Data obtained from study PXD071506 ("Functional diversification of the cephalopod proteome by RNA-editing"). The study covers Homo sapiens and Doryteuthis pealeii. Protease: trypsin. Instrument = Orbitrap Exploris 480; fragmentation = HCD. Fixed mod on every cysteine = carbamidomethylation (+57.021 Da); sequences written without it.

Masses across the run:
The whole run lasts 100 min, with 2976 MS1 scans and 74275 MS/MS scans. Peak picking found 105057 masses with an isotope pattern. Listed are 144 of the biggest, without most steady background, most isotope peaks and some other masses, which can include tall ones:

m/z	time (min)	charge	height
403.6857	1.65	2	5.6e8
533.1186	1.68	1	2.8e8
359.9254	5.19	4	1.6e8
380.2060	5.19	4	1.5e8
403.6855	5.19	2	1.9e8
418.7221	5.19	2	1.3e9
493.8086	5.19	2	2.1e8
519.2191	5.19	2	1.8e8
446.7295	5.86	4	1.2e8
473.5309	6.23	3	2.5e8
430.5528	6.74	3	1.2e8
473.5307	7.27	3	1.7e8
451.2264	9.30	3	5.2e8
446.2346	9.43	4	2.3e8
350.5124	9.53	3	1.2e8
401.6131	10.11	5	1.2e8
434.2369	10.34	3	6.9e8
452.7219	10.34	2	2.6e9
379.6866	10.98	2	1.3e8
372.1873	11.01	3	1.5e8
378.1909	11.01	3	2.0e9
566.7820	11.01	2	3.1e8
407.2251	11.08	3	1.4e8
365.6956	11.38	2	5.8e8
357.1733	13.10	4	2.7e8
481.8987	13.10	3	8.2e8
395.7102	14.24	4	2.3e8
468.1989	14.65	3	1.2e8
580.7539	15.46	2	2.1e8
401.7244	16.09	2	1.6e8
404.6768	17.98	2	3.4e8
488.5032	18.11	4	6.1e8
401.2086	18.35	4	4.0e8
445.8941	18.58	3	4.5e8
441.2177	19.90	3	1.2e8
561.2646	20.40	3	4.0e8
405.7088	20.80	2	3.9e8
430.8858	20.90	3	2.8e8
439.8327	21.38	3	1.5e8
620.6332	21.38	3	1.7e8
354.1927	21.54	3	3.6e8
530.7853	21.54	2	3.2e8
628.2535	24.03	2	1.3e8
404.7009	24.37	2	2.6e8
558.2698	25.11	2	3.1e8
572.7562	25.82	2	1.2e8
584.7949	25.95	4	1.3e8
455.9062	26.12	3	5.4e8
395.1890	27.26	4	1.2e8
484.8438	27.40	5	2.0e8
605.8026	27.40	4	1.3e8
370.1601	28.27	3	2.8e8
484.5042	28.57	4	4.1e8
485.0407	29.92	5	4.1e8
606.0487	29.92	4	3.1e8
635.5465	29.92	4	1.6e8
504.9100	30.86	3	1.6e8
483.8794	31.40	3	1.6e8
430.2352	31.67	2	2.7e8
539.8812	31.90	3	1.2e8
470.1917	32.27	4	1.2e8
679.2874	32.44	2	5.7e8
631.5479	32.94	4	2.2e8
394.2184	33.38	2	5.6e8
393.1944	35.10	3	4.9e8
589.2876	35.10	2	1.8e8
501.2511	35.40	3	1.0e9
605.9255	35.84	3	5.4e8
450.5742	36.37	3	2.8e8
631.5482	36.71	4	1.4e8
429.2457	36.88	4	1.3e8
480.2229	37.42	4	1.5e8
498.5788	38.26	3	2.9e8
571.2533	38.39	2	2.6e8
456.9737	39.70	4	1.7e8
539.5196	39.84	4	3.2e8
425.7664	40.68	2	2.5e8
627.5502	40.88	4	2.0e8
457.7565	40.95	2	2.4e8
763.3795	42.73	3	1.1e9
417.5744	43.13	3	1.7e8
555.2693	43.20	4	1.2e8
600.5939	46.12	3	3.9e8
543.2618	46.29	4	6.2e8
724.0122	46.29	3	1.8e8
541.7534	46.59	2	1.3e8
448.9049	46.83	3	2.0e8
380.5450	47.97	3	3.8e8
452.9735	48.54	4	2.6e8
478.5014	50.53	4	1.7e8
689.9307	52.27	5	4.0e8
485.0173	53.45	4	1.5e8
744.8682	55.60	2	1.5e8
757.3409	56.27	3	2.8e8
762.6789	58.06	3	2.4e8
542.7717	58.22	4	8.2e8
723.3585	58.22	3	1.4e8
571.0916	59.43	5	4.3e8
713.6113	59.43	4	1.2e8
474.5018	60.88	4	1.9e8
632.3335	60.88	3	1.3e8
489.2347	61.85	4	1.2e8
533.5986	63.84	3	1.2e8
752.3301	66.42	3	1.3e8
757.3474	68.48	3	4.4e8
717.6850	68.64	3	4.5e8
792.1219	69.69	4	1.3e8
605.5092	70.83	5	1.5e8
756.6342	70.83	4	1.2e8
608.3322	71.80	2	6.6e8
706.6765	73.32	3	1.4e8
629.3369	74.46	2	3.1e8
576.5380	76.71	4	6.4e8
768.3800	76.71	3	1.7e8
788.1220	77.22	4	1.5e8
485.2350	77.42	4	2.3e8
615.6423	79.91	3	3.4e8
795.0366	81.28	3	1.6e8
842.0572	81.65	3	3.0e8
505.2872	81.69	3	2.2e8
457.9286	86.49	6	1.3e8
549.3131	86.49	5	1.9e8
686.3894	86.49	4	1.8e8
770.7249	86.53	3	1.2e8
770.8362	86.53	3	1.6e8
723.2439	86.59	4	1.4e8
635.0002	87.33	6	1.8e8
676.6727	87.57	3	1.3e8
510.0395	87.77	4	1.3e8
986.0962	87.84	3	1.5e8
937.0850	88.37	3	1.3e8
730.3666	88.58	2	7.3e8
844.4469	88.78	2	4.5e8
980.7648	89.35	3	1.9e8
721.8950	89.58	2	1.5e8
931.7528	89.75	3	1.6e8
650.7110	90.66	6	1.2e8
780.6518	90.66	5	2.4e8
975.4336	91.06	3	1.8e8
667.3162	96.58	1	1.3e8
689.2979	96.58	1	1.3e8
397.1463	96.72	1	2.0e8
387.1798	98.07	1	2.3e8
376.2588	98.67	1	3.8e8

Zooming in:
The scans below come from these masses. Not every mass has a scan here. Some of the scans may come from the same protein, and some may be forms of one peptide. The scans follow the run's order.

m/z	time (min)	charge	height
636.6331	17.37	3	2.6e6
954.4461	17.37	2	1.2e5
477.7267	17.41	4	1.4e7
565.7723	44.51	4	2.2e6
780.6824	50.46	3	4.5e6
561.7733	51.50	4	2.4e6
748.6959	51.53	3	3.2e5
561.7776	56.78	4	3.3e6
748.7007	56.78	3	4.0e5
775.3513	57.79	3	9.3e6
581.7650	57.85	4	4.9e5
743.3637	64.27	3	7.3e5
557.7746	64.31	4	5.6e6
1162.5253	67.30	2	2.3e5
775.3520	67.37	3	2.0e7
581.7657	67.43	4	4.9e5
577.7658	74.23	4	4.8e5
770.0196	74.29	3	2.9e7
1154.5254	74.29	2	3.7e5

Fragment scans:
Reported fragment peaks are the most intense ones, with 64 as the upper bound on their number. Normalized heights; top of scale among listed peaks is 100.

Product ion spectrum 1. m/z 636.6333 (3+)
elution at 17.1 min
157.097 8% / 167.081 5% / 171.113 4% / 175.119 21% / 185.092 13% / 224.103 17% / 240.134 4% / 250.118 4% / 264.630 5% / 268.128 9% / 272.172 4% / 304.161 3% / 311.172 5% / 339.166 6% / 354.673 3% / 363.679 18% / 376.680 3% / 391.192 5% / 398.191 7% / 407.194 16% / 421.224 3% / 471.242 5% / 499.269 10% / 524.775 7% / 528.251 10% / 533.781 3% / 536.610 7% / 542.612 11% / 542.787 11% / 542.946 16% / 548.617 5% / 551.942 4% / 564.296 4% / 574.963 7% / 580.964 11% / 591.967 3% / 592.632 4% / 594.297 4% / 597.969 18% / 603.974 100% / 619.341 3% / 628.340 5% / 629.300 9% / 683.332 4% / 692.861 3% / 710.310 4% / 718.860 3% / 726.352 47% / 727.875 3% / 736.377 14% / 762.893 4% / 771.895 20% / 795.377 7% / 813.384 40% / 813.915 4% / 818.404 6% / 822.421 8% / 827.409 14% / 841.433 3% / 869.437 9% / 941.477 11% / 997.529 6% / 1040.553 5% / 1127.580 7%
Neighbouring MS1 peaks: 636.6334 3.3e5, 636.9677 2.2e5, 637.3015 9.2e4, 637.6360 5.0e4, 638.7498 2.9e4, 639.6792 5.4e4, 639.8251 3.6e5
Top hit: S(+79.97)PTASEKSVKSPTHSER
P(correct): 0.95
Matched peaks:
157.097 8% <int. SP-28> / 167.081 5% <b2-98> / 171.113 4% <?> / 175.119 21% <y1> / 185.092 13% <int. SP> / 224.103 17% <?> / 240.134 4% <?> / 250.118 4% <?> / 264.630 5% <y4(2+)> / 268.128 9% <b3-98> / 272.172 4% <?> / 304.161 3% <y2> / 311.172 5% <?> / 339.166 6% <b4-98> / 354.673 3% <y6-18(2+)> / 363.679 18% <y6(2+)> / 376.680 3% <?> / 391.192 5% <y3> / 398.191 7% <y7-18(2+)> / 407.194 16% <y7(2+)> / 421.224 3% <?> / 471.242 5% <y8(2+)> / 499.269 10% <b10-98(2+)> / 524.775 7% <?> / 528.251 10% <y4> / 533.781 3% <?> / 536.610 7% <?> / 542.612 11% <?> / 542.787 11% <b11-98(2+)> / 542.946 16% <?> / 548.617 5% <y15(3+)> / 551.942 4% <?> / 564.296 4% <y10(2+)> / 574.963 7% <?> / 580.964 11% <y16(3+)> / 591.967 3% <?> / 592.632 4% <?> / 594.297 4% <?> / 597.969 18% <?> / 603.974 100% <p-98(3+)> / 619.341 3% <y11-18(2+)> / 628.340 5% <y11(2+)> / 629.300 9% <y5> / 683.332 4% <b7-98> / 692.861 3% <y12(2+)> / 710.310 4% <?> / 718.860 3% <?> / 726.352 47% <y6> / 727.875 3% <?> / 736.377 14% <y13(2+)> / 762.893 4% <y14-18(2+)> / 771.895 20% <y14(2+)> / 795.377 7% <y7-18> / 813.384 40% <y7> / 813.915 4% <?> / 818.404 6% <b16-98(2+)> / 822.421 8% <y15(2+)> / 827.409 14% <?> / 841.433 3% <?> / 869.437 9% <b9-98> / 941.477 11% <y8> / 997.529 6% <b10-98> / 1040.553 5% <y9> / 1127.580 7% <y10>

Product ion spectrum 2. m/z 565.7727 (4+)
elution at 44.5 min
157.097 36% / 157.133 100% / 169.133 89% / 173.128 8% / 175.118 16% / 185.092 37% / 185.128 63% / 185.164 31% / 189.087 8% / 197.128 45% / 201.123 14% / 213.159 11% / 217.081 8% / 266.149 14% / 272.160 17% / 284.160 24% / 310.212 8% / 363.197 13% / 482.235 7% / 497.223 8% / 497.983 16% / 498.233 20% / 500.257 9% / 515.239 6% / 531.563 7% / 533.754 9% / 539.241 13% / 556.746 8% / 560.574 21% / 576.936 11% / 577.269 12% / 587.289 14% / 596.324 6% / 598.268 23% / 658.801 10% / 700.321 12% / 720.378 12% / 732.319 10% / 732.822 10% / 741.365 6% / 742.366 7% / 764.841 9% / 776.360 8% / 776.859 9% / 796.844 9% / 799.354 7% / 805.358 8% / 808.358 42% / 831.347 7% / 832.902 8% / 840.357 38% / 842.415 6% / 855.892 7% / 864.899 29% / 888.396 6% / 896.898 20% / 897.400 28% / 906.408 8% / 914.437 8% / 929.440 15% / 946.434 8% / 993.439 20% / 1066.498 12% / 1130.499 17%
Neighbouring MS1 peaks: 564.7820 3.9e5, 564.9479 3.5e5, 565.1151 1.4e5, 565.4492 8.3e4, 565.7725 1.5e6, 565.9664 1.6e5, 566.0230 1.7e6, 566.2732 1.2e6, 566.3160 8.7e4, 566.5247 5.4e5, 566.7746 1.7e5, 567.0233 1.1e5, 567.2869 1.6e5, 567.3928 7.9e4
Top hit: ALSPVLSEM(+15.99)SVHSTAM(+15.99)SHTSR
P(correct): 0.99
Matched peaks:
157.097 36% <int. SP-28> / 157.133 100% <a2> / 169.133 89% <int. PV-28> / 173.128 8% <int. LS-28> / 175.118 16% <y1> / 185.092 37% <int. SP> / 185.128 63% <b2> / 185.164 31% <int. VL-28> / 189.087 8% <int. ST> / 197.128 45% <int. PV> / 201.123 14% <int. LS> / 213.159 11% <int. VL> / 217.081 8% <int. SE> / 266.149 14% <int. SPV-18> / 272.160 17% <b3> / 284.160 24% <int. SPV> / 310.212 8% <int. PVL> / 363.197 13% <y3> / 482.235 7% <?> / 497.223 8% <y9(2+)> / 497.983 16% <y18(4+)> / 498.233 20% <y18(4+) 13C> / 500.257 9% <y4> / 515.239 6% <?> / 531.563 7% <y14(3+)> / 533.754 9% <?> / 539.241 13% <?> / 556.746 8% <y10-18(2+)> / 560.574 21% <y15(3+)> / 576.936 11% <?> / 577.269 12% <?> / 587.289 14% <y5> / 596.324 6% <?> / 598.268 23% <y16(3+)> / 658.801 10% <y12(2+)> / 700.321 12% <y13-64(2+)> / 720.378 12% <?> / 732.319 10% <y13(2+)> / 732.822 10% <y13(2+) 13C> / 741.365 6% <y7-64> / 742.366 7% <?> / 764.841 9% <y14-64(2+)> / 776.360 8% <?> / 776.859 9% <?> / 796.844 9% <y14(2+)> / 799.354 7% <?> / 805.358 8% <y7> / 808.358 42% <y15-64(2+)> / 831.347 7% <y15-18(2+)> / 832.902 8% <?> / 840.357 38% <y15(2+)> / 842.415 6% <?> / 855.892 7% <?> / 864.899 29% <y16-64(2+)> / 888.396 6% <y8-18> / 896.898 20% <y16(2+)> / 897.400 28% <y16(2+) 13C> / 906.408 8% <y8> / 914.437 8% <y17-64(2+)> / 929.440 15% <y9-64> / 946.434 8% <y17(2+)> / 993.439 20% <y9> / 1066.498 12% <y10-64> / 1130.499 17% <y10>

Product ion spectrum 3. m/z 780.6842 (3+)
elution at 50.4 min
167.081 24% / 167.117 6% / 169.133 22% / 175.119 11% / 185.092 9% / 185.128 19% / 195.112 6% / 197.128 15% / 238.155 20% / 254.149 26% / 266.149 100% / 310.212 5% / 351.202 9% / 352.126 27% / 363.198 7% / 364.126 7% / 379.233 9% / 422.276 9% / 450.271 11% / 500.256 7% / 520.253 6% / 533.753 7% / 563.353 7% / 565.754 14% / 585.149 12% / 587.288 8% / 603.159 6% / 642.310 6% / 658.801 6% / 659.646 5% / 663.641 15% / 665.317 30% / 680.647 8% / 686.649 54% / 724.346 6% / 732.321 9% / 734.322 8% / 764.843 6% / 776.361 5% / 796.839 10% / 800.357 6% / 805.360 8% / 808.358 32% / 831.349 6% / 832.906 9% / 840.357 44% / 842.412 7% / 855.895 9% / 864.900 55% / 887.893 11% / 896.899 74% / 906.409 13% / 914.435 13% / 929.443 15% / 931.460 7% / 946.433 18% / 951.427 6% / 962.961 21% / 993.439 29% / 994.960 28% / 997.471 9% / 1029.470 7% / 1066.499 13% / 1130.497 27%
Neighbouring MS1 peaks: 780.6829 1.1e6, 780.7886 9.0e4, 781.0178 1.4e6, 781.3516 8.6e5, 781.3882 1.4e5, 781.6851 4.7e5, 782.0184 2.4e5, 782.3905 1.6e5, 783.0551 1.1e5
Relative to scan 2, the neutral mass is about 79.97 Da heavier. The peaks in common include that scan's y9, y10, y12(2+), y13(2+), y14(2+), y15(2+), y16(2+) and y17(2+). Shifted by that mass: that scan's b3 to 352.126.
Top hit: ALS(+79.97)PVLSEM(+15.99)SVHSTAM(+15.99)SHTSR
P(correct): 0.99
Matched peaks:
167.081 24% <?> / 167.117 6% <b2-18> / 169.133 22% <int. PV-28> / 175.119 11% <y1> / 185.092 9% <?> / 185.128 19% <b2> / 195.112 6% <?> / 197.128 15% <int. PV> / 238.155 20% <?> / 254.149 26% <b3-98> / 266.149 100% <?> / 310.212 5% <int. PVL> / 351.202 9% <b4-98> / 352.126 27% <b3> / 363.198 7% <y3> / 364.126 7% <int. S(+79.97)PV> / 379.233 9% <?> / 422.276 9% <?> / 450.271 11% <b5-98> / 500.256 7% <y4> / 520.253 6% <?> / 533.753 7% <y10-64(2+)> / 563.353 7% <b6-98> / 565.754 14% <y10(2+)> / 585.149 12% <?> / 587.288 8% <y5> / 603.159 6% <?> / 642.310 6% <?> / 658.801 6% <y12(2+)> / 659.646 5% <?> / 663.641 15% <y18(3+)> / 665.317 30% <?> / 680.647 8% <?> / 686.649 54% <?> / 724.346 6% <?> / 732.321 9% <y13(2+)> / 734.322 8% <y6> / 764.843 6% <y14-64(2+)> / 776.361 5% <?> / 796.839 10% <y14(2+)> / 800.357 6% <?> / 805.360 8% <y7> / 808.358 32% <y15-64(2+)> / 831.349 6% <y15-18(2+)> / 832.906 9% <?> / 840.357 44% <y15(2+)> / 842.412 7% <y8-64> / 855.895 9% <?> / 864.900 55% <y16-64(2+)> / 887.893 11% <y16-18(2+)> / 896.899 74% <y16(2+)> / 906.409 13% <y8> / 914.435 13% <y17-64(2+)> / 929.443 15% <y9-64> / 931.460 7% <?> / 946.433 18% <y17(2+)> / 951.427 6% <?> / 962.961 21% <y18-64(2+)> / 993.439 29% <y9> / 994.960 28% <y18(2+)> / 997.471 9% <?> / 1029.470 7% <y19-98(2+)> / 1066.499 13% <y10-64> / 1130.497 27% <y10>

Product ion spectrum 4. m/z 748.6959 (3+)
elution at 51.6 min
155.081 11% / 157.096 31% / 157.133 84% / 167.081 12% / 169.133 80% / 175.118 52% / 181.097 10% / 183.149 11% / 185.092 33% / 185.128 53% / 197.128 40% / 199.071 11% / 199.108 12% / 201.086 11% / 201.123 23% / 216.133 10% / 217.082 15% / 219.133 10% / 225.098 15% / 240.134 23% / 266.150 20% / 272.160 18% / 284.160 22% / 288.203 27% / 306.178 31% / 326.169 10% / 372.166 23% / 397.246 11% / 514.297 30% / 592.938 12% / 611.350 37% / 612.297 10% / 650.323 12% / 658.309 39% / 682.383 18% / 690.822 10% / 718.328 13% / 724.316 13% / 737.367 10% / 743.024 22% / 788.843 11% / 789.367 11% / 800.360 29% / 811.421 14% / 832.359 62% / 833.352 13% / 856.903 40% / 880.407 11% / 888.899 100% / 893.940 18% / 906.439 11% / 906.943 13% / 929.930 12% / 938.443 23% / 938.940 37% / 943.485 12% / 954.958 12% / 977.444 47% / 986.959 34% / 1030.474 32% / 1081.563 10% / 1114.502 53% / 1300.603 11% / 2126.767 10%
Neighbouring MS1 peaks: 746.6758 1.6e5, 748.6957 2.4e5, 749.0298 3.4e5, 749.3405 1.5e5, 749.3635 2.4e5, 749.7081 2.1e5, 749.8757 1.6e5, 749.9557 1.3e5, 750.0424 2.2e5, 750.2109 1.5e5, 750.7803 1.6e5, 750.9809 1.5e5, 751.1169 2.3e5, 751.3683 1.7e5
Relative to scan 2, this peptide measures about 16.00 Da lighter. Shared peaks include that scan's b2, b3 and y1. Moved by the same mass, divided by the ion's charge: that scan's y7 to 789.367, y9 to 977.444, y10 to 1114.502, y13(2+) to 724.316, y14(2+) to 788.843.
Top hit: ALSPVLSEM(+15.99)SVHSTAMSHTSR
P(correct): 0.99
Matched peaks:
155.081 11% <?> / 157.096 31% <int. SP-28> / 157.133 84% <a2> / 167.081 12% <int. SP-18> / 169.133 80% <int. PV-28> / 175.118 52% <y1> / 181.097 10% <?> / 183.149 11% <?> / 185.092 33% <int. SP> / 185.128 53% <b2> / 197.128 40% <int. PV> / 199.071 11% <int. SE-18> / 199.108 12% <?> / 201.086 11% <?> / 201.123 23% <int. LS> / 216.133 10% <?> / 217.082 15% <int. SE> / 219.133 10% <?> / 225.098 15% <int. HS> / 240.134 23% <?> / 266.150 20% <int. SPV-18> / 272.160 18% <b3> / 284.160 22% <int. SPV> / 288.203 27% <?> / 306.178 31% <?> / 326.169 10% <?> / 372.166 23% <?> / 397.246 11% <int. LSPV> / 514.297 30% <?> / 592.938 12% <?> / 611.350 37% <?> / 612.297 10% <?> / 650.323 12% <?> / 658.309 39% <y18(3+)> / 682.383 18% <?> / 690.822 10% <?> / 718.328 13% <y6> / 724.316 13% <y13(2+)> / 737.367 10% <?> / 743.024 22% <p-17(3+)> / 788.843 11% <y14(2+)> / 789.367 11% <y7> / 800.360 29% <y15-64(2+)> / 811.421 14% <?> / 832.359 62% <y15(2+)> / 833.352 13% <?> / 856.903 40% <y16-64(2+)> / 880.407 11% <?> / 888.899 100% <y16(2+)> / 893.940 18% <?> / 906.439 11% <y17-64(2+)> / 906.943 13% <y17-64(2+) 13C> / 929.930 12% <y17-17(2+)> / 938.443 23% <y17(2+)> / 938.940 37% <y17(2+) 13C> / 943.485 12% <?> / 954.958 12% <y18-64(2+)> / 977.444 47% <y9> / 986.959 34% <y18(2+)> / 1030.474 32% <y19(2+)> / 1081.563 10% <?> / 1114.502 53% <y10> / 1300.603 11% <y12> / 2126.767 10% <?>

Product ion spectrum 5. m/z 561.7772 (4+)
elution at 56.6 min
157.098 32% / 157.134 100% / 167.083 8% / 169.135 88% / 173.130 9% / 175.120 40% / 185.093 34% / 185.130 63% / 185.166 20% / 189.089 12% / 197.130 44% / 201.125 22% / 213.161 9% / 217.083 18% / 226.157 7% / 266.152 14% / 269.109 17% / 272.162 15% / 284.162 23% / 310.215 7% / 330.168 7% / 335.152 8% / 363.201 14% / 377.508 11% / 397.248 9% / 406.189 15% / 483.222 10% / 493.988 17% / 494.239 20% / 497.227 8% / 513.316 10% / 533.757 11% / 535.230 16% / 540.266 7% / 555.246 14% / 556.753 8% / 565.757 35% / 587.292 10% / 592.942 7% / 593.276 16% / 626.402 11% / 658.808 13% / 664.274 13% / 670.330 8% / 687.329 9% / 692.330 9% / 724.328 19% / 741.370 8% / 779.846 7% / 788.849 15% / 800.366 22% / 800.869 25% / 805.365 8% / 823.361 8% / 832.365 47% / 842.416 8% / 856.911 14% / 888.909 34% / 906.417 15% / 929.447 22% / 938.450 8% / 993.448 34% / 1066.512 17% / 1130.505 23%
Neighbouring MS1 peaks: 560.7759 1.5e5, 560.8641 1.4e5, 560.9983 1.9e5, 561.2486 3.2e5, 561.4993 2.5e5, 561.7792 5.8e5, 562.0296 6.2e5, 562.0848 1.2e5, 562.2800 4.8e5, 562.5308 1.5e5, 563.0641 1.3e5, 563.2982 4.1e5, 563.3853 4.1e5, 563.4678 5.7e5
The same neutral mass as scan 4, in a different charge state, but 5 min later. A modification may sit on another residue here, which would move the fragments between the two sites. Recurring here: scan 4's b2, b3, y1, y13(2+), y14(2+), y15(2+), y16(2+) and y17(2+).
Top hit: ALSPVLSEMSVHSTAM(+15.99)SHTSR
P(correct): 0.90
Matched peaks:
157.098 32% <int. SP-28> / 157.134 100% <a2> / 167.083 8% <int. SP-18> / 169.135 88% <int. PV-28> / 173.130 9% <int. LS-28> / 175.120 40% <y1> / 185.093 34% <int. SP> / 185.130 63% <b2> / 185.166 20% <int. VL-28> / 189.089 12% <int. ST> / 197.130 44% <int. PV> / 201.125 22% <int. LS> / 213.161 9% <int. VL> / 217.083 18% <int. SE> / 226.157 7% <?> / 266.152 14% <int. SPV-18> / 269.109 17% <?> / 272.162 15% <b3> / 284.162 23% <int. SPV> / 310.215 7% <int. PVL> / 330.168 7% <int. LSE> / 335.152 8% <?> / 363.201 14% <y3> / 377.508 11% <y10(3+)> / 397.248 9% <int. LSPV> / 406.189 15% <?> / 483.222 10% <y13(3+)> / 493.988 17% <y18(4+)> / 494.239 20% <y18(4+) 13C> / 497.227 8% <y9(2+)> / 513.316 10% <?> / 533.757 11% <y10-64(2+)> / 535.230 16% <?> / 540.266 7% <?> / 555.246 14% <y15(3+)> / 556.753 8% <y10-18(2+)> / 565.757 35% <y10(2+)> / 587.292 10% <y5> / 592.942 7% <y16(3+)> / 593.276 16% <?> / 626.402 11% <?> / 658.808 13% <y12(2+)> / 664.274 13% <?> / 670.330 8% <y6-64> / 687.329 9% <y19(3+)> / 692.330 9% <y13-64(2+)> / 724.328 19% <y13(2+)> / 741.370 8% <y7-64> / 779.846 7% <y14-18(2+)> / 788.849 15% <y14(2+)> / 800.366 22% <y15-64(2+)> / 800.869 25% <y15-64(2+) 13C> / 805.365 8% <y7> / 823.361 8% <y15-18(2+)> / 832.365 47% <y15(2+)> / 842.416 8% <y8-64> / 856.911 14% <y16-64(2+)> / 888.909 34% <y16(2+)> / 906.417 15% <y8> / 929.447 22% <y9-64> / 938.450 8% <y17(2+)> / 993.448 34% <y9> / 1066.512 17% <y10-64> / 1130.505 23% <y10>

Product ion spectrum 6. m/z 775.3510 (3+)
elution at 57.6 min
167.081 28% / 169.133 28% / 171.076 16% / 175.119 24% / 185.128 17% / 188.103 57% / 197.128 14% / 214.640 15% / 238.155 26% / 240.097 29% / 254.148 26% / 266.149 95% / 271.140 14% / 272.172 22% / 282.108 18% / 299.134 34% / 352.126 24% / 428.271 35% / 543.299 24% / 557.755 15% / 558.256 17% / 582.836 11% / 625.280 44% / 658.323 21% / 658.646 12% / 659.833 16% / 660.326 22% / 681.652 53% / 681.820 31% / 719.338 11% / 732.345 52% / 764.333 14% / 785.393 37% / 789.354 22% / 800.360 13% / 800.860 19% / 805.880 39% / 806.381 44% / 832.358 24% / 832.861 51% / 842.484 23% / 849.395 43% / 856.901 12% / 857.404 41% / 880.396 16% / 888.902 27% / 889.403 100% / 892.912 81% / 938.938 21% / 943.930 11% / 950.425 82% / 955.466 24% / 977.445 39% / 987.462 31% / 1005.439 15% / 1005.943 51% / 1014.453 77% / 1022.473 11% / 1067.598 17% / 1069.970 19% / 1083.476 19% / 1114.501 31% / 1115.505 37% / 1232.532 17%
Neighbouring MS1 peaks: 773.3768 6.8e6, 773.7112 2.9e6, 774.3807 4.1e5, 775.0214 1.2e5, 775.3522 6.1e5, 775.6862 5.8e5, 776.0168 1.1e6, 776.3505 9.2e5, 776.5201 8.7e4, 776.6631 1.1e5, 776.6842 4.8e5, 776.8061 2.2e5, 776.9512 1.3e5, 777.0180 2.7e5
Relative to scan 3, the neutral mass is about 16.00 Da lighter. The peaks in common include that scan's b2, b3 and y1. Shifted by that mass, divided by the ion's charge: that scan's y9 to 977.445, y10 to 1114.501, y10(2+) to 557.755, y15(2+) to 832.358, y16(2+) to 888.902.
Top hit: ALS(+79.97)PVLSEM(+15.99)SVHSTAMSHTSR
P(correct): 0.90
Matched peaks:
167.081 28% <?> / 169.133 28% <?> / 171.076 16% <?> / 175.119 24% <y1> / 185.128 17% <b2> / 188.103 57% <?> / 197.128 14% <?> / 214.640 15% <?> / 238.155 26% <?> / 240.097 29% <?> / 254.148 26% <b3-98> / 266.149 95% <?> / 271.140 14% <?> / 272.172 22% <?> / 282.108 18% <?> / 299.134 34% <?> / 352.126 24% <b3> / 428.271 35% <?> / 543.299 24% <?> / 557.755 15% <y10(2+)> / 558.256 17% <y10(2+) 13C> / 582.836 11% <?> / 625.280 44% <?> / 658.323 21% <?> / 658.646 12% <?> / 659.833 16% <?> / 660.326 22% <?> / 681.652 53% <?> / 681.820 31% <?> / 719.338 11% <?> / 732.345 52% <?> / 764.333 14% <?> / 785.393 37% <?> / 789.354 22% <?> / 800.360 13% <y15-64(2+)> / 800.860 19% <y15-64(2+) 13C> / 805.880 39% <?> / 806.381 44% <?> / 832.358 24% <y15(2+)> / 832.861 51% <?> / 842.484 23% <?> / 849.395 43% <?> / 856.901 12% <y16-64(2+)> / 857.404 41% <?> / 880.396 16% <y16-17(2+)> / 888.902 27% <y16(2+)> / 889.403 100% <?> / 892.912 81% <?> / 938.938 21% <?> / 943.930 11% <?> / 950.425 82% <?> / 955.466 24% <?> / 977.445 39% <y9> / 987.462 31% <?> / 1005.439 15% <?> / 1005.943 51% <?> / 1014.453 77% <?> / 1022.473 11% <?> / 1067.598 17% <?> / 1069.970 19% <?> / 1083.476 19% <?> / 1114.501 31% <y10> / 1115.505 37% <y10 13C> / 1232.532 17% <?>

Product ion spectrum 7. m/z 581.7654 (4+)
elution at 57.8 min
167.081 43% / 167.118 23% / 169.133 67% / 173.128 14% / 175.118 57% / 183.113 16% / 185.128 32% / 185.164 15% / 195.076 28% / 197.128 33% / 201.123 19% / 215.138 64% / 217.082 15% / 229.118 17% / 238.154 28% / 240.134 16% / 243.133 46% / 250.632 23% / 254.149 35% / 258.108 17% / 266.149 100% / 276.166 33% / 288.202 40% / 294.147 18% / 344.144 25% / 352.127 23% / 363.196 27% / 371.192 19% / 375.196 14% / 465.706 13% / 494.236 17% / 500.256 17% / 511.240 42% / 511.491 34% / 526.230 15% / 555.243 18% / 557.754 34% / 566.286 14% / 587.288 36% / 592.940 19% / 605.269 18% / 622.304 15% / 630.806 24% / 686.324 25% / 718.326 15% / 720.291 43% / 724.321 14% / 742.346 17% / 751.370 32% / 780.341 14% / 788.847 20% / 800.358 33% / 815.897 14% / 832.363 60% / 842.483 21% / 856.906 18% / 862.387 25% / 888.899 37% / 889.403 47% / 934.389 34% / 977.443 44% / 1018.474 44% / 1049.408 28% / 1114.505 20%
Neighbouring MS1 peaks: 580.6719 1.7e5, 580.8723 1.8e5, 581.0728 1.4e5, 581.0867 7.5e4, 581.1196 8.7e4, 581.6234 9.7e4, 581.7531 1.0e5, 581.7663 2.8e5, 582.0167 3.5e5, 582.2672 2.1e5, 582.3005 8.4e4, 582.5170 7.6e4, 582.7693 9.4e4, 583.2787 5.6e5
Same neutral mass as scan 6, in a different charge state and at about the same time. Recurring here: scan 6's b2, b3, y1, y9, y10, y10(2+), y15(2+) and y16(2+).
Top hit: ALS(+79.97)PVLSEM(+15.99)SVHSTAMSHTSR
P(correct): 0.99
Matched peaks:
167.081 43% <?> / 167.118 23% <b2-18> / 169.133 67% <?> / 173.128 14% <?> / 175.118 57% <y1> / 183.113 16% <?> / 185.128 32% <b2> / 185.164 15% <?> / 195.076 28% <?> / 197.128 33% <?> / 201.123 19% <?> / 215.138 64% <?> / 217.082 15% <?> / 229.118 17% <?> / 238.154 28% <?> / 240.134 16% <?> / 243.133 46% <?> / 250.632 23% <y4(2+)> / 254.149 35% <b3-98> / 258.108 17% <?> / 266.149 100% <?> / 276.166 33% <?> / 288.202 40% <?> / 294.147 18% <y5(2+)> / 344.144 25% <?> / 352.127 23% <b3> / 363.196 27% <y3> / 371.192 19% <?> / 375.196 14% <?> / 465.706 13% <?> / 494.236 17% <?> / 500.256 17% <y4> / 511.240 42% <?> / 511.491 34% <?> / 526.230 15% <y14(3+)> / 555.243 18% <y15(3+)> / 557.754 34% <y10(2+)> / 566.286 14% <?> / 587.288 36% <y5> / 592.940 19% <y16(3+)> / 605.269 18% <?> / 622.304 15% <?> / 630.806 24% <?> / 686.324 25% <?> / 718.326 15% <y6> / 720.291 43% <?> / 724.321 14% <y13(2+)> / 742.346 17% <?> / 751.370 32% <?> / 780.341 14% <y14-17(2+)> / 788.847 20% <y14(2+)> / 800.358 33% <y15-64(2+)> / 815.897 14% <?> / 832.363 60% <y15(2+)> / 842.483 21% <?> / 856.906 18% <y16-64(2+)> / 862.387 25% <?> / 888.899 37% <y16(2+)> / 889.403 47% <y16(2+) 13C> / 934.389 34% <?> / 977.443 44% <y9> / 1018.474 44% <?> / 1049.408 28% <?> / 1114.505 20% <y10>

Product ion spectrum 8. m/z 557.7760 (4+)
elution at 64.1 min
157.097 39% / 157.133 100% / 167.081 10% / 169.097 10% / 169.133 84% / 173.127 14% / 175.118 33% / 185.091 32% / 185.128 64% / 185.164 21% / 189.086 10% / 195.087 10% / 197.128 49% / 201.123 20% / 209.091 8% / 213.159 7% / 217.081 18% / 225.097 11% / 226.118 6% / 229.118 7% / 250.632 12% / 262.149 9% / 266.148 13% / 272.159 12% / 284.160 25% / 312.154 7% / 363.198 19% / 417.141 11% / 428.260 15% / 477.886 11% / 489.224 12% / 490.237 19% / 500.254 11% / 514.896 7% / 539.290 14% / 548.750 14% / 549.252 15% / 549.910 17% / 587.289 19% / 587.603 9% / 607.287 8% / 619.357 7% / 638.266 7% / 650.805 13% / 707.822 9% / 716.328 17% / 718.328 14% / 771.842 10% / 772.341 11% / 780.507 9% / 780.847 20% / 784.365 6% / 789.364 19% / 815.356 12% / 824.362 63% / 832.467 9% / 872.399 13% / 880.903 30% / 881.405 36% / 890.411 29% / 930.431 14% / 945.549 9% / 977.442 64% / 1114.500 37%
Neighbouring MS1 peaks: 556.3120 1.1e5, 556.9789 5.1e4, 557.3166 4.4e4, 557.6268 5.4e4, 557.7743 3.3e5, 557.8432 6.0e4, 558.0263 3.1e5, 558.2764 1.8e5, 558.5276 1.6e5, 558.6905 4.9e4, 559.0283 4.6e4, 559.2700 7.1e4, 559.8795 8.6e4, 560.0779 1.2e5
Compared with scan 4, this peptide measures about 15.99 Da lighter. Shared peaks include that scan's b2, b3, y1, y6, y7, y9 and y10. Moved by the same mass, divided by the ion's charge: scan 4's y13(2+) to 716.328, y14(2+) to 780.847, y15(2+) to 824.362, y16(2+) to 880.903, y17(2+) to 930.431.
Top hit: ALSPVLSEMSVHSTAMSHTSR
P(correct): 0.99
Matched peaks:
157.097 39% <int. SP-28> / 157.133 100% <a2> / 167.081 10% <int. SP-18> / 169.097 10% <?> / 169.133 84% <int. PV-28> / 173.127 14% <int. LS-28> / 175.118 33% <y1> / 185.091 32% <int. SP> / 185.128 64% <b2> / 185.164 21% <int. VL-28> / 189.086 10% <int. ST> / 195.087 10% <?> / 197.128 49% <int. PV> / 201.123 20% <int. LS> / 209.091 8% <?> / 213.159 7% <int. VL> / 217.081 18% <int. SE> / 225.097 11% <int. HS> / 226.118 6% <?> / 229.118 7% <?> / 250.632 12% <y4(2+)> / 262.149 9% <y2> / 266.148 13% <int. SPV-18> / 272.159 12% <b3> / 284.160 25% <int. SPV> / 312.154 7% <?> / 363.198 19% <y3> / 417.141 11% <?> / 428.260 15% <?> / 477.886 11% <y13(3+)> / 489.224 12% <y9(2+)> / 490.237 19% <?> / 500.254 11% <y4> / 514.896 7% <?> / 539.290 14% <?> / 548.750 14% <y10-18(2+)> / 549.252 15% <y10-18(2+) 13C> / 549.910 17% <y15(3+)> / 587.289 19% <y5> / 587.603 9% <y16(3+)> / 607.287 8% <y11(2+)> / 619.357 7% <?> / 638.266 7% <?> / 650.805 13% <y12(2+)> / 707.822 9% <?> / 716.328 17% <y13(2+)> / 718.328 14% <y6> / 771.842 10% <y14-18(2+)> / 772.341 11% <y7-17> / 780.507 9% <?> / 780.847 20% <y14(2+)> / 784.365 6% <?> / 789.364 19% <y7> / 815.356 12% <y15-18(2+)> / 824.362 63% <y15(2+)> / 832.467 9% <?> / 872.399 13% <y8-18> / 880.903 30% <y16(2+)> / 881.405 36% <y16(2+) 13C> / 890.411 29% <y8> / 930.431 14% <y17(2+)> / 945.549 9% <?> / 977.442 64% <y9> / 1114.500 37% <y10>

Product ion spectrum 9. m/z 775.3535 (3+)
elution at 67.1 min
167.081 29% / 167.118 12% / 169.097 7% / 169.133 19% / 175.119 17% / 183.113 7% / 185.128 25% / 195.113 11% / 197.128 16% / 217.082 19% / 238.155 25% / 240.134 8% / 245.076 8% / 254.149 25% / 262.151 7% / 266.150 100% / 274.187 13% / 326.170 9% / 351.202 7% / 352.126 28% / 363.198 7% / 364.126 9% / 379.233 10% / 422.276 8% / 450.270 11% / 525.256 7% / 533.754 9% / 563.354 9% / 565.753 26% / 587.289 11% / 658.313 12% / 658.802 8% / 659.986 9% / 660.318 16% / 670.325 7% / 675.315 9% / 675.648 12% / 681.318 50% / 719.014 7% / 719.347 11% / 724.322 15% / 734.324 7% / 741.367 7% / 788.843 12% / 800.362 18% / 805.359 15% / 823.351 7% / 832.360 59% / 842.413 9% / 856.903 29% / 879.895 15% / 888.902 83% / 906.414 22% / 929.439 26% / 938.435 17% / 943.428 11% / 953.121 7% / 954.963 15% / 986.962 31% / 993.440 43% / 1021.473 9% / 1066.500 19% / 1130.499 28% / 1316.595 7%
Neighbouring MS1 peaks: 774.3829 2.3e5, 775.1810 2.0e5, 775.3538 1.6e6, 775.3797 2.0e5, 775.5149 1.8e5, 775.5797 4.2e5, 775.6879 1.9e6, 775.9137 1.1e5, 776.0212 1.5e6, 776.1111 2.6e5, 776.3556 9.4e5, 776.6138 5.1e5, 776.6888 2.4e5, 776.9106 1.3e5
The same neutral mass as scan 7, at another charge, but 9 min later. A modification may sit on another residue here, which would move the fragments between the two sites. Recurring here: scan 7's b3, y1, y3, y5, y13(2+), y14(2+), y15(2+) and y16(2+).
Top hit: ALS(+79.97)PVLSEMSVHSTAM(+15.99)SHTSR
P(correct): 0.99
Matched peaks:
167.081 29% <?> / 167.118 12% <b2-18> / 169.097 7% <?> / 169.133 19% <int. PV-28> / 175.119 17% <y1> / 183.113 7% <?> / 185.128 25% <b2> / 195.113 11% <?> / 197.128 16% <int. PV> / 217.082 19% <int. SE> / 238.155 25% <?> / 240.134 8% <?> / 245.076 8% <?> / 254.149 25% <b3-98> / 262.151 7% <y2> / 266.150 100% <?> / 274.187 13% <?> / 326.170 9% <?> / 351.202 7% <b4-98> / 352.126 28% <b3> / 363.198 7% <y3> / 364.126 9% <int. S(+79.97)PV> / 379.233 10% <?> / 422.276 8% <?> / 450.270 11% <b5-98> / 525.256 7% <?> / 533.754 9% <y10-64(2+)> / 563.354 9% <b6-98> / 565.753 26% <y10(2+)> / 587.289 11% <y5> / 658.313 12% <y18(3+)> / 658.802 8% <y12(2+)> / 659.986 9% <?> / 660.318 16% <?> / 670.325 7% <y6-64> / 675.315 9% <?> / 675.648 12% <?> / 681.318 50% <?> / 719.014 7% <?> / 719.347 11% <?> / 724.322 15% <y13(2+)> / 734.324 7% <y6> / 741.367 7% <y7-64> / 788.843 12% <y14(2+)> / 800.362 18% <y15-64(2+)> / 805.359 15% <y7> / 823.351 7% <y15-18(2+)> / 832.360 59% <y15(2+)> / 842.413 9% <y8-64> / 856.903 29% <y16-64(2+)> / 879.895 15% <y16-18(2+)> / 888.902 83% <y16(2+)> / 906.414 22% <y8> / 929.439 26% <y17-18(2+)> / 938.435 17% <y17(2+)> / 943.428 11% <?> / 953.121 7% <?> / 954.963 15% <y18-64(2+)> / 986.962 31% <y18(2+)> / 993.440 43% <y9> / 1021.473 9% <y19-98(2+)> / 1066.500 19% <y10-64> / 1130.499 28% <y10> / 1316.595 7% <y12>

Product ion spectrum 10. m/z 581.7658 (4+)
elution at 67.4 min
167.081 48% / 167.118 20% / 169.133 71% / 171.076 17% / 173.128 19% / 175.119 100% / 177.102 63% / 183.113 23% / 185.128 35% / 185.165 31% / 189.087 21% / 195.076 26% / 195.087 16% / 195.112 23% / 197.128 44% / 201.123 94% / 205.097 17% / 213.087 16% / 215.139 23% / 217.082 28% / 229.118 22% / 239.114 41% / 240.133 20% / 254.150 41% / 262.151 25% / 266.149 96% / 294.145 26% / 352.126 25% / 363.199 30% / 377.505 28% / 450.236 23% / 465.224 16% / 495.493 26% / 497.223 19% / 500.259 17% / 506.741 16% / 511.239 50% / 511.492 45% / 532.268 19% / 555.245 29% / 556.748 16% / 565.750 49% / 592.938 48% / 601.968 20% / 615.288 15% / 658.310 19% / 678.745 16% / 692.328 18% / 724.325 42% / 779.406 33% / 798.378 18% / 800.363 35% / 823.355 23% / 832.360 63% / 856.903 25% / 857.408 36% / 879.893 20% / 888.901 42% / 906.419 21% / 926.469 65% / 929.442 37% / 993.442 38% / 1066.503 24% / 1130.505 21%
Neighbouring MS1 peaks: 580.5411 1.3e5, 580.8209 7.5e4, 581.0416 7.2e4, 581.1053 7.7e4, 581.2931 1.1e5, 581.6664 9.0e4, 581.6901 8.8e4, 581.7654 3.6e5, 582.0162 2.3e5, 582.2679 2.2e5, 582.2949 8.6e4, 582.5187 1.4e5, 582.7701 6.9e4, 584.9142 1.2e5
Same precursor as scan 7, but 10 min later. A modification may sit on another residue here, which would move the fragments between the two sites. Shared peaks include scan 7's y3, y4, y5(2+), y13(2+), y15(2+), y15(3+), y16(2+) and y16(3+).
Top hit: ALS(+79.97)PVLSEMSVHSTAM(+15.99)SHTSR
P(correct): 0.98
Matched peaks:
167.081 48% <?> / 167.118 20% <b2-18> / 169.133 71% <int. PV-28> / 171.076 17% <int. ST-18> / 173.128 19% <int. LS-28> / 175.119 100% <y1> / 177.102 63% <?> / 183.113 23% <int. LS-18> / 185.128 35% <b2> / 185.165 31% <?> / 189.087 21% <int. ST> / 195.076 26% <?> / 195.087 16% <?> / 195.112 23% <?> / 197.128 44% <int. PV> / 201.123 94% <int. LS> / 205.097 17% <?> / 213.087 16% <?> / 215.139 23% <?> / 217.082 28% <int. SE> / 229.118 22% <?> / 239.114 41% <int. HT> / 240.133 20% <?> / 254.150 41% <b3-98> / 262.151 25% <y2> / 266.149 96% <?> / 294.145 26% <y5(2+)> / 352.126 25% <b3> / 363.199 30% <y3> / 377.505 28% <y10(3+)> / 450.236 23% <?> / 465.224 16% <y9-64(2+)> / 495.493 26% <?> / 497.223 19% <y9(2+)> / 500.259 17% <y4> / 506.741 16% <?> / 511.239 50% <?> / 511.492 45% <?> / 532.268 19% <?> / 555.245 29% <y15(3+)> / 556.748 16% <y10-18(2+)> / 565.750 49% <y10(2+)> / 592.938 48% <y16(3+)> / 601.968 20% <?> / 615.288 15% <y11(2+)> / 658.310 19% <y18(3+)> / 678.745 16% <?> / 692.328 18% <y13-64(2+)> / 724.325 42% <y13(2+)> / 779.406 33% <?> / 798.378 18% <?> / 800.363 35% <y15-64(2+)> / 823.355 23% <y15-18(2+)> / 832.360 63% <y15(2+)> / 856.903 25% <y16-64(2+)> / 857.408 36% <y16-64(2+) 13C> / 879.893 20% <y16-18(2+)> / 888.901 42% <y16(2+)> / 906.419 21% <y8> / 926.469 65% <?> / 929.442 37% <y17-18(2+)> / 993.442 38% <y9> / 1066.503 24% <y10-64> / 1130.505 21% <y10>

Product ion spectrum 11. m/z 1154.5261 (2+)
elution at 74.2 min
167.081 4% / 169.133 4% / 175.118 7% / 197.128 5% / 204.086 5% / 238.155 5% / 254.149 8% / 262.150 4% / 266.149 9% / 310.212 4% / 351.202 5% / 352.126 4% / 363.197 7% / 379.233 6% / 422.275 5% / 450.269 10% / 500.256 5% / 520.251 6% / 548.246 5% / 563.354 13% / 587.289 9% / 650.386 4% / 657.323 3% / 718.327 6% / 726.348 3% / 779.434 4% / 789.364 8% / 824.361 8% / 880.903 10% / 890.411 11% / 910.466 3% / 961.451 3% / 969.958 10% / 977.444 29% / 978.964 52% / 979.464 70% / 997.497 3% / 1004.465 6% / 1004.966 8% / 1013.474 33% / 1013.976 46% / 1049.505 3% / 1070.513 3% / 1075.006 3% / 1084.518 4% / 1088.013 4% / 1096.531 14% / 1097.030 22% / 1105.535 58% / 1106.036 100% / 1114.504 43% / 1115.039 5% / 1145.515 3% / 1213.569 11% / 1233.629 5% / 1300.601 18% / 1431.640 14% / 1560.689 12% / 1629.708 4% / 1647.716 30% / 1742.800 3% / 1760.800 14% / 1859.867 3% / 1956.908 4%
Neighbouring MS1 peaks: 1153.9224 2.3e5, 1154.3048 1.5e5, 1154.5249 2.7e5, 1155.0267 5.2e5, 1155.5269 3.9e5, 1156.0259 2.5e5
Compared with scan 6, the neutral mass is about 15.99 Da lighter. The peaks in common include that scan's b3, y1, y9 and y10. Shifted by that mass, divided by the ion's charge: that scan's y15(2+) to 824.361, y16(2+) to 880.903.
Top hit: ALS(+79.97)PVLSEMSVHSTAMSHTSR
P(correct): 0.99
Matched peaks:
167.081 4% <?> / 169.133 4% <int. PV-28> / 175.118 7% <y1> / 197.128 5% <int. PV> / 204.086 5% <?> / 238.155 5% <?> / 254.149 8% <b3-98> / 262.150 4% <y2> / 266.149 9% <?> / 310.212 4% <int. PVL> / 351.202 5% <b4-98> / 352.126 4% <b3> / 363.197 7% <y3> / 379.233 6% <?> / 422.275 5% <?> / 450.269 10% <b5-98> / 500.256 5% <y4> / 520.251 6% <a5> / 548.246 5% <b5> / 563.354 13% <b6-98> / 587.289 9% <y5> / 650.386 4% <b7-98> / 657.323 3% <int. PVLSEM> / 718.327 6% <y6> / 726.348 3% <?> / 779.434 4% <b8-98> / 789.364 8% <y7> / 824.361 8% <y15(2+)> / 880.903 10% <y16(2+)> / 890.411 11% <y8> / 910.466 3% <b9-98> / 961.451 3% <?> / 969.958 10% <y18-18(2+)> / 977.444 29% <y9> / 978.964 52% <y18(2+)> / 979.464 70% <y18(2+) 13C> / 997.497 3% <b10-98> / 1004.465 6% <?> / 1004.966 8% <?> / 1013.474 33% <y19-98(2+)> / 1013.976 46% <y19-98(2+) 13C> / 1049.505 3% <?> / 1070.513 3% <?> / 1075.006 3% <?> / 1084.518 4% <?> / 1088.013 4% <?> / 1096.531 14% <?> / 1097.030 22% <?> / 1105.535 58% <p-98(2+)> / 1106.036 100% <p-98(2+) 13C> / 1114.504 43% <y10> / 1115.039 5% <?> / 1145.515 3% <p-18(2+)> / 1213.569 11% <y11> / 1233.629 5% <b12-98> / 1300.601 18% <y12> / 1431.640 14% <y13> / 1560.689 12% <y14> / 1629.708 4% <y15-18> / 1647.716 30% <y15> / 1742.800 3% <y16-18> / 1760.800 14% <y16> / 1859.867 3% <y17> / 1956.908 4% <y18>

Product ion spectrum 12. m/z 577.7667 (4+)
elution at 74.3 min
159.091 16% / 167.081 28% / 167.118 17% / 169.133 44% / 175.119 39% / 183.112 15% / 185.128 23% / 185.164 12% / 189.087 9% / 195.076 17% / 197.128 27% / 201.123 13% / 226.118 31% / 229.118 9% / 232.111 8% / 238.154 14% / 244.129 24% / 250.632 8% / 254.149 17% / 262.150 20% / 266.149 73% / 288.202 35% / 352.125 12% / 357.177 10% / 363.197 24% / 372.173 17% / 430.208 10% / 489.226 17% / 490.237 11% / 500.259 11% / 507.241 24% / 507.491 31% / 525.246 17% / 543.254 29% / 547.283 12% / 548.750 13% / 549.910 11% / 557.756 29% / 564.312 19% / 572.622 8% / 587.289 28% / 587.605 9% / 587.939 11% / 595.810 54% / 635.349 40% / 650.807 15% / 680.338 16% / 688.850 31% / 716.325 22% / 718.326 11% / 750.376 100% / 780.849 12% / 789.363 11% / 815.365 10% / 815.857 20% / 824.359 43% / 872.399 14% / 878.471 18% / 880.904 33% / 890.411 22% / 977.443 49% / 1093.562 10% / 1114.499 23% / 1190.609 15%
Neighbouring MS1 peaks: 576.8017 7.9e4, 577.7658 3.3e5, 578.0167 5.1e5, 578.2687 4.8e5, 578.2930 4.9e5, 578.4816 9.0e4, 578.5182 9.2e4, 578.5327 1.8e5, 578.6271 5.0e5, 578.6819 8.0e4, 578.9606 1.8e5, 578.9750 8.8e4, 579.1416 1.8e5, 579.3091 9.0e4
The same neutral mass as scan 11, in a different charge state and at about the same time. Recurring here: that scan's y5, y6, y7, y8, y9, y10, y15(2+) and y16(2+).
Top hit: ALS(+79.97)PVLSEMSVHSTAMSHTSR
P(correct): 0.99
Matched peaks:
159.091 16% <?> / 167.081 28% <?> / 167.118 17% <b2-18> / 169.133 44% <int. PV-28> / 175.119 39% <y1> / 183.112 15% <int. LS-18> / 185.128 23% <b2> / 185.164 12% <?> / 189.087 9% <int. ST> / 195.076 17% <?> / 197.128 27% <int. PV> / 201.123 13% <int. LS> / 226.118 31% <?> / 229.118 9% <?> / 232.111 8% <?> / 238.154 14% <?> / 244.129 24% <?> / 250.632 8% <y4(2+)> / 254.149 17% <b3-98> / 262.150 20% <y2> / 266.149 73% <?> / 288.202 35% <?> / 352.125 12% <b3> / 357.177 10% <?> / 363.197 24% <y3> / 372.173 17% <y10(3+)> / 430.208 10% <?> / 489.226 17% <y9(2+)> / 490.237 11% <?> / 500.259 11% <y4> / 507.241 24% <?> / 507.491 31% <?> / 525.246 17% <?> / 543.254 29% <?> / 547.283 12% <?> / 548.750 13% <y10-18(2+)> / 549.910 11% <y15(3+)> / 557.756 29% <y10(2+)> / 564.312 19% <?> / 572.622 8% <?> / 587.289 28% <y5> / 587.605 9% <y16(3+)> / 587.939 11% <y16(3+) 13C> / 595.810 54% <?> / 635.349 40% <?> / 650.807 15% <y12(2+)> / 680.338 16% <?> / 688.850 31% <?> / 716.325 22% <y13(2+)> / 718.326 11% <y6> / 750.376 100% <?> / 780.849 12% <y14(2+)> / 789.363 11% <y7> / 815.365 10% <y15-18(2+)> / 815.857 20% <y15-17(2+)> / 824.359 43% <y15(2+)> / 872.399 14% <y8-18> / 878.471 18% <?> / 880.904 33% <y16(2+)> / 890.411 22% <y8> / 977.443 49% <y9> / 1093.562 10% <?> / 1114.499 23% <y10> / 1190.609 15% <?>

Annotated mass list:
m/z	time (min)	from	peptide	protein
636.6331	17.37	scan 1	S(+79.97)PTASEKSVKSPTHSER	NF220
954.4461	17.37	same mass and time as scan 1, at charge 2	S(+79.97)PTASEKSVKSPTHSER	NF220
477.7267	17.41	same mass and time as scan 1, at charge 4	S(+79.97)PTASEKSVKSPTHSER	NF220
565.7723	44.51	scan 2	ALSPVLSEM(+15.99)SVHSTAM(+15.99)SHTSR	NF220
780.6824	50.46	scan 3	ALS(+79.97)PVLSEM(+15.99)SVHSTAM(+15.99)SHTSR	NF220
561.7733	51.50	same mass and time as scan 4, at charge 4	ALSPVLSEM(+15.99)SVHSTAMSHTSR	NF220
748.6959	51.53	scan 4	ALSPVLSEM(+15.99)SVHSTAMSHTSR	NF220
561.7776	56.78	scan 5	ALSPVLSEMSVHSTAM(+15.99)SHTSR	NF220
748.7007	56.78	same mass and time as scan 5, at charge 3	ALSPVLSEMSVHSTAM(+15.99)SHTSR	NF220
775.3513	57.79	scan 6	ALS(+79.97)PVLSEM(+15.99)SVHSTAMSHTSR	NF220
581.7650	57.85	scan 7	ALS(+79.97)PVLSEM(+15.99)SVHSTAMSHTSR	NF220
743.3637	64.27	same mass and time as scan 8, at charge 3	ALSPVLSEMSVHSTAMSHTSR	NF220
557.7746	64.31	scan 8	ALSPVLSEMSVHSTAMSHTSR	NF220
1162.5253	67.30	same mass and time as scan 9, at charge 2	ALS(+79.97)PVLSEMSVHSTAM(+15.99)SHTSR	NF220
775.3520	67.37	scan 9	ALS(+79.97)PVLSEMSVHSTAM(+15.99)SHTSR	NF220
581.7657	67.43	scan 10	ALS(+79.97)PVLSEMSVHSTAM(+15.99)SHTSR	NF220
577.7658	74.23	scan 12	ALS(+79.97)PVLSEMSVHSTAMSHTSR	NF220
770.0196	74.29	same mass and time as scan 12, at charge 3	ALS(+79.97)PVLSEMSVHSTAMSHTSR	NF220
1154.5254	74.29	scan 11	ALS(+79.97)PVLSEMSVHSTAMSHTSR	NF220

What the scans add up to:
- Scans 1, 2, 3, 4, 5, 6, 7, 8, 9, 10, 11 and 12: 2 peptides of Neurofilament protein (NF220, Q25388, Doryteuthis pealeii). These scans cover residues 758-795 of its 1200 residues.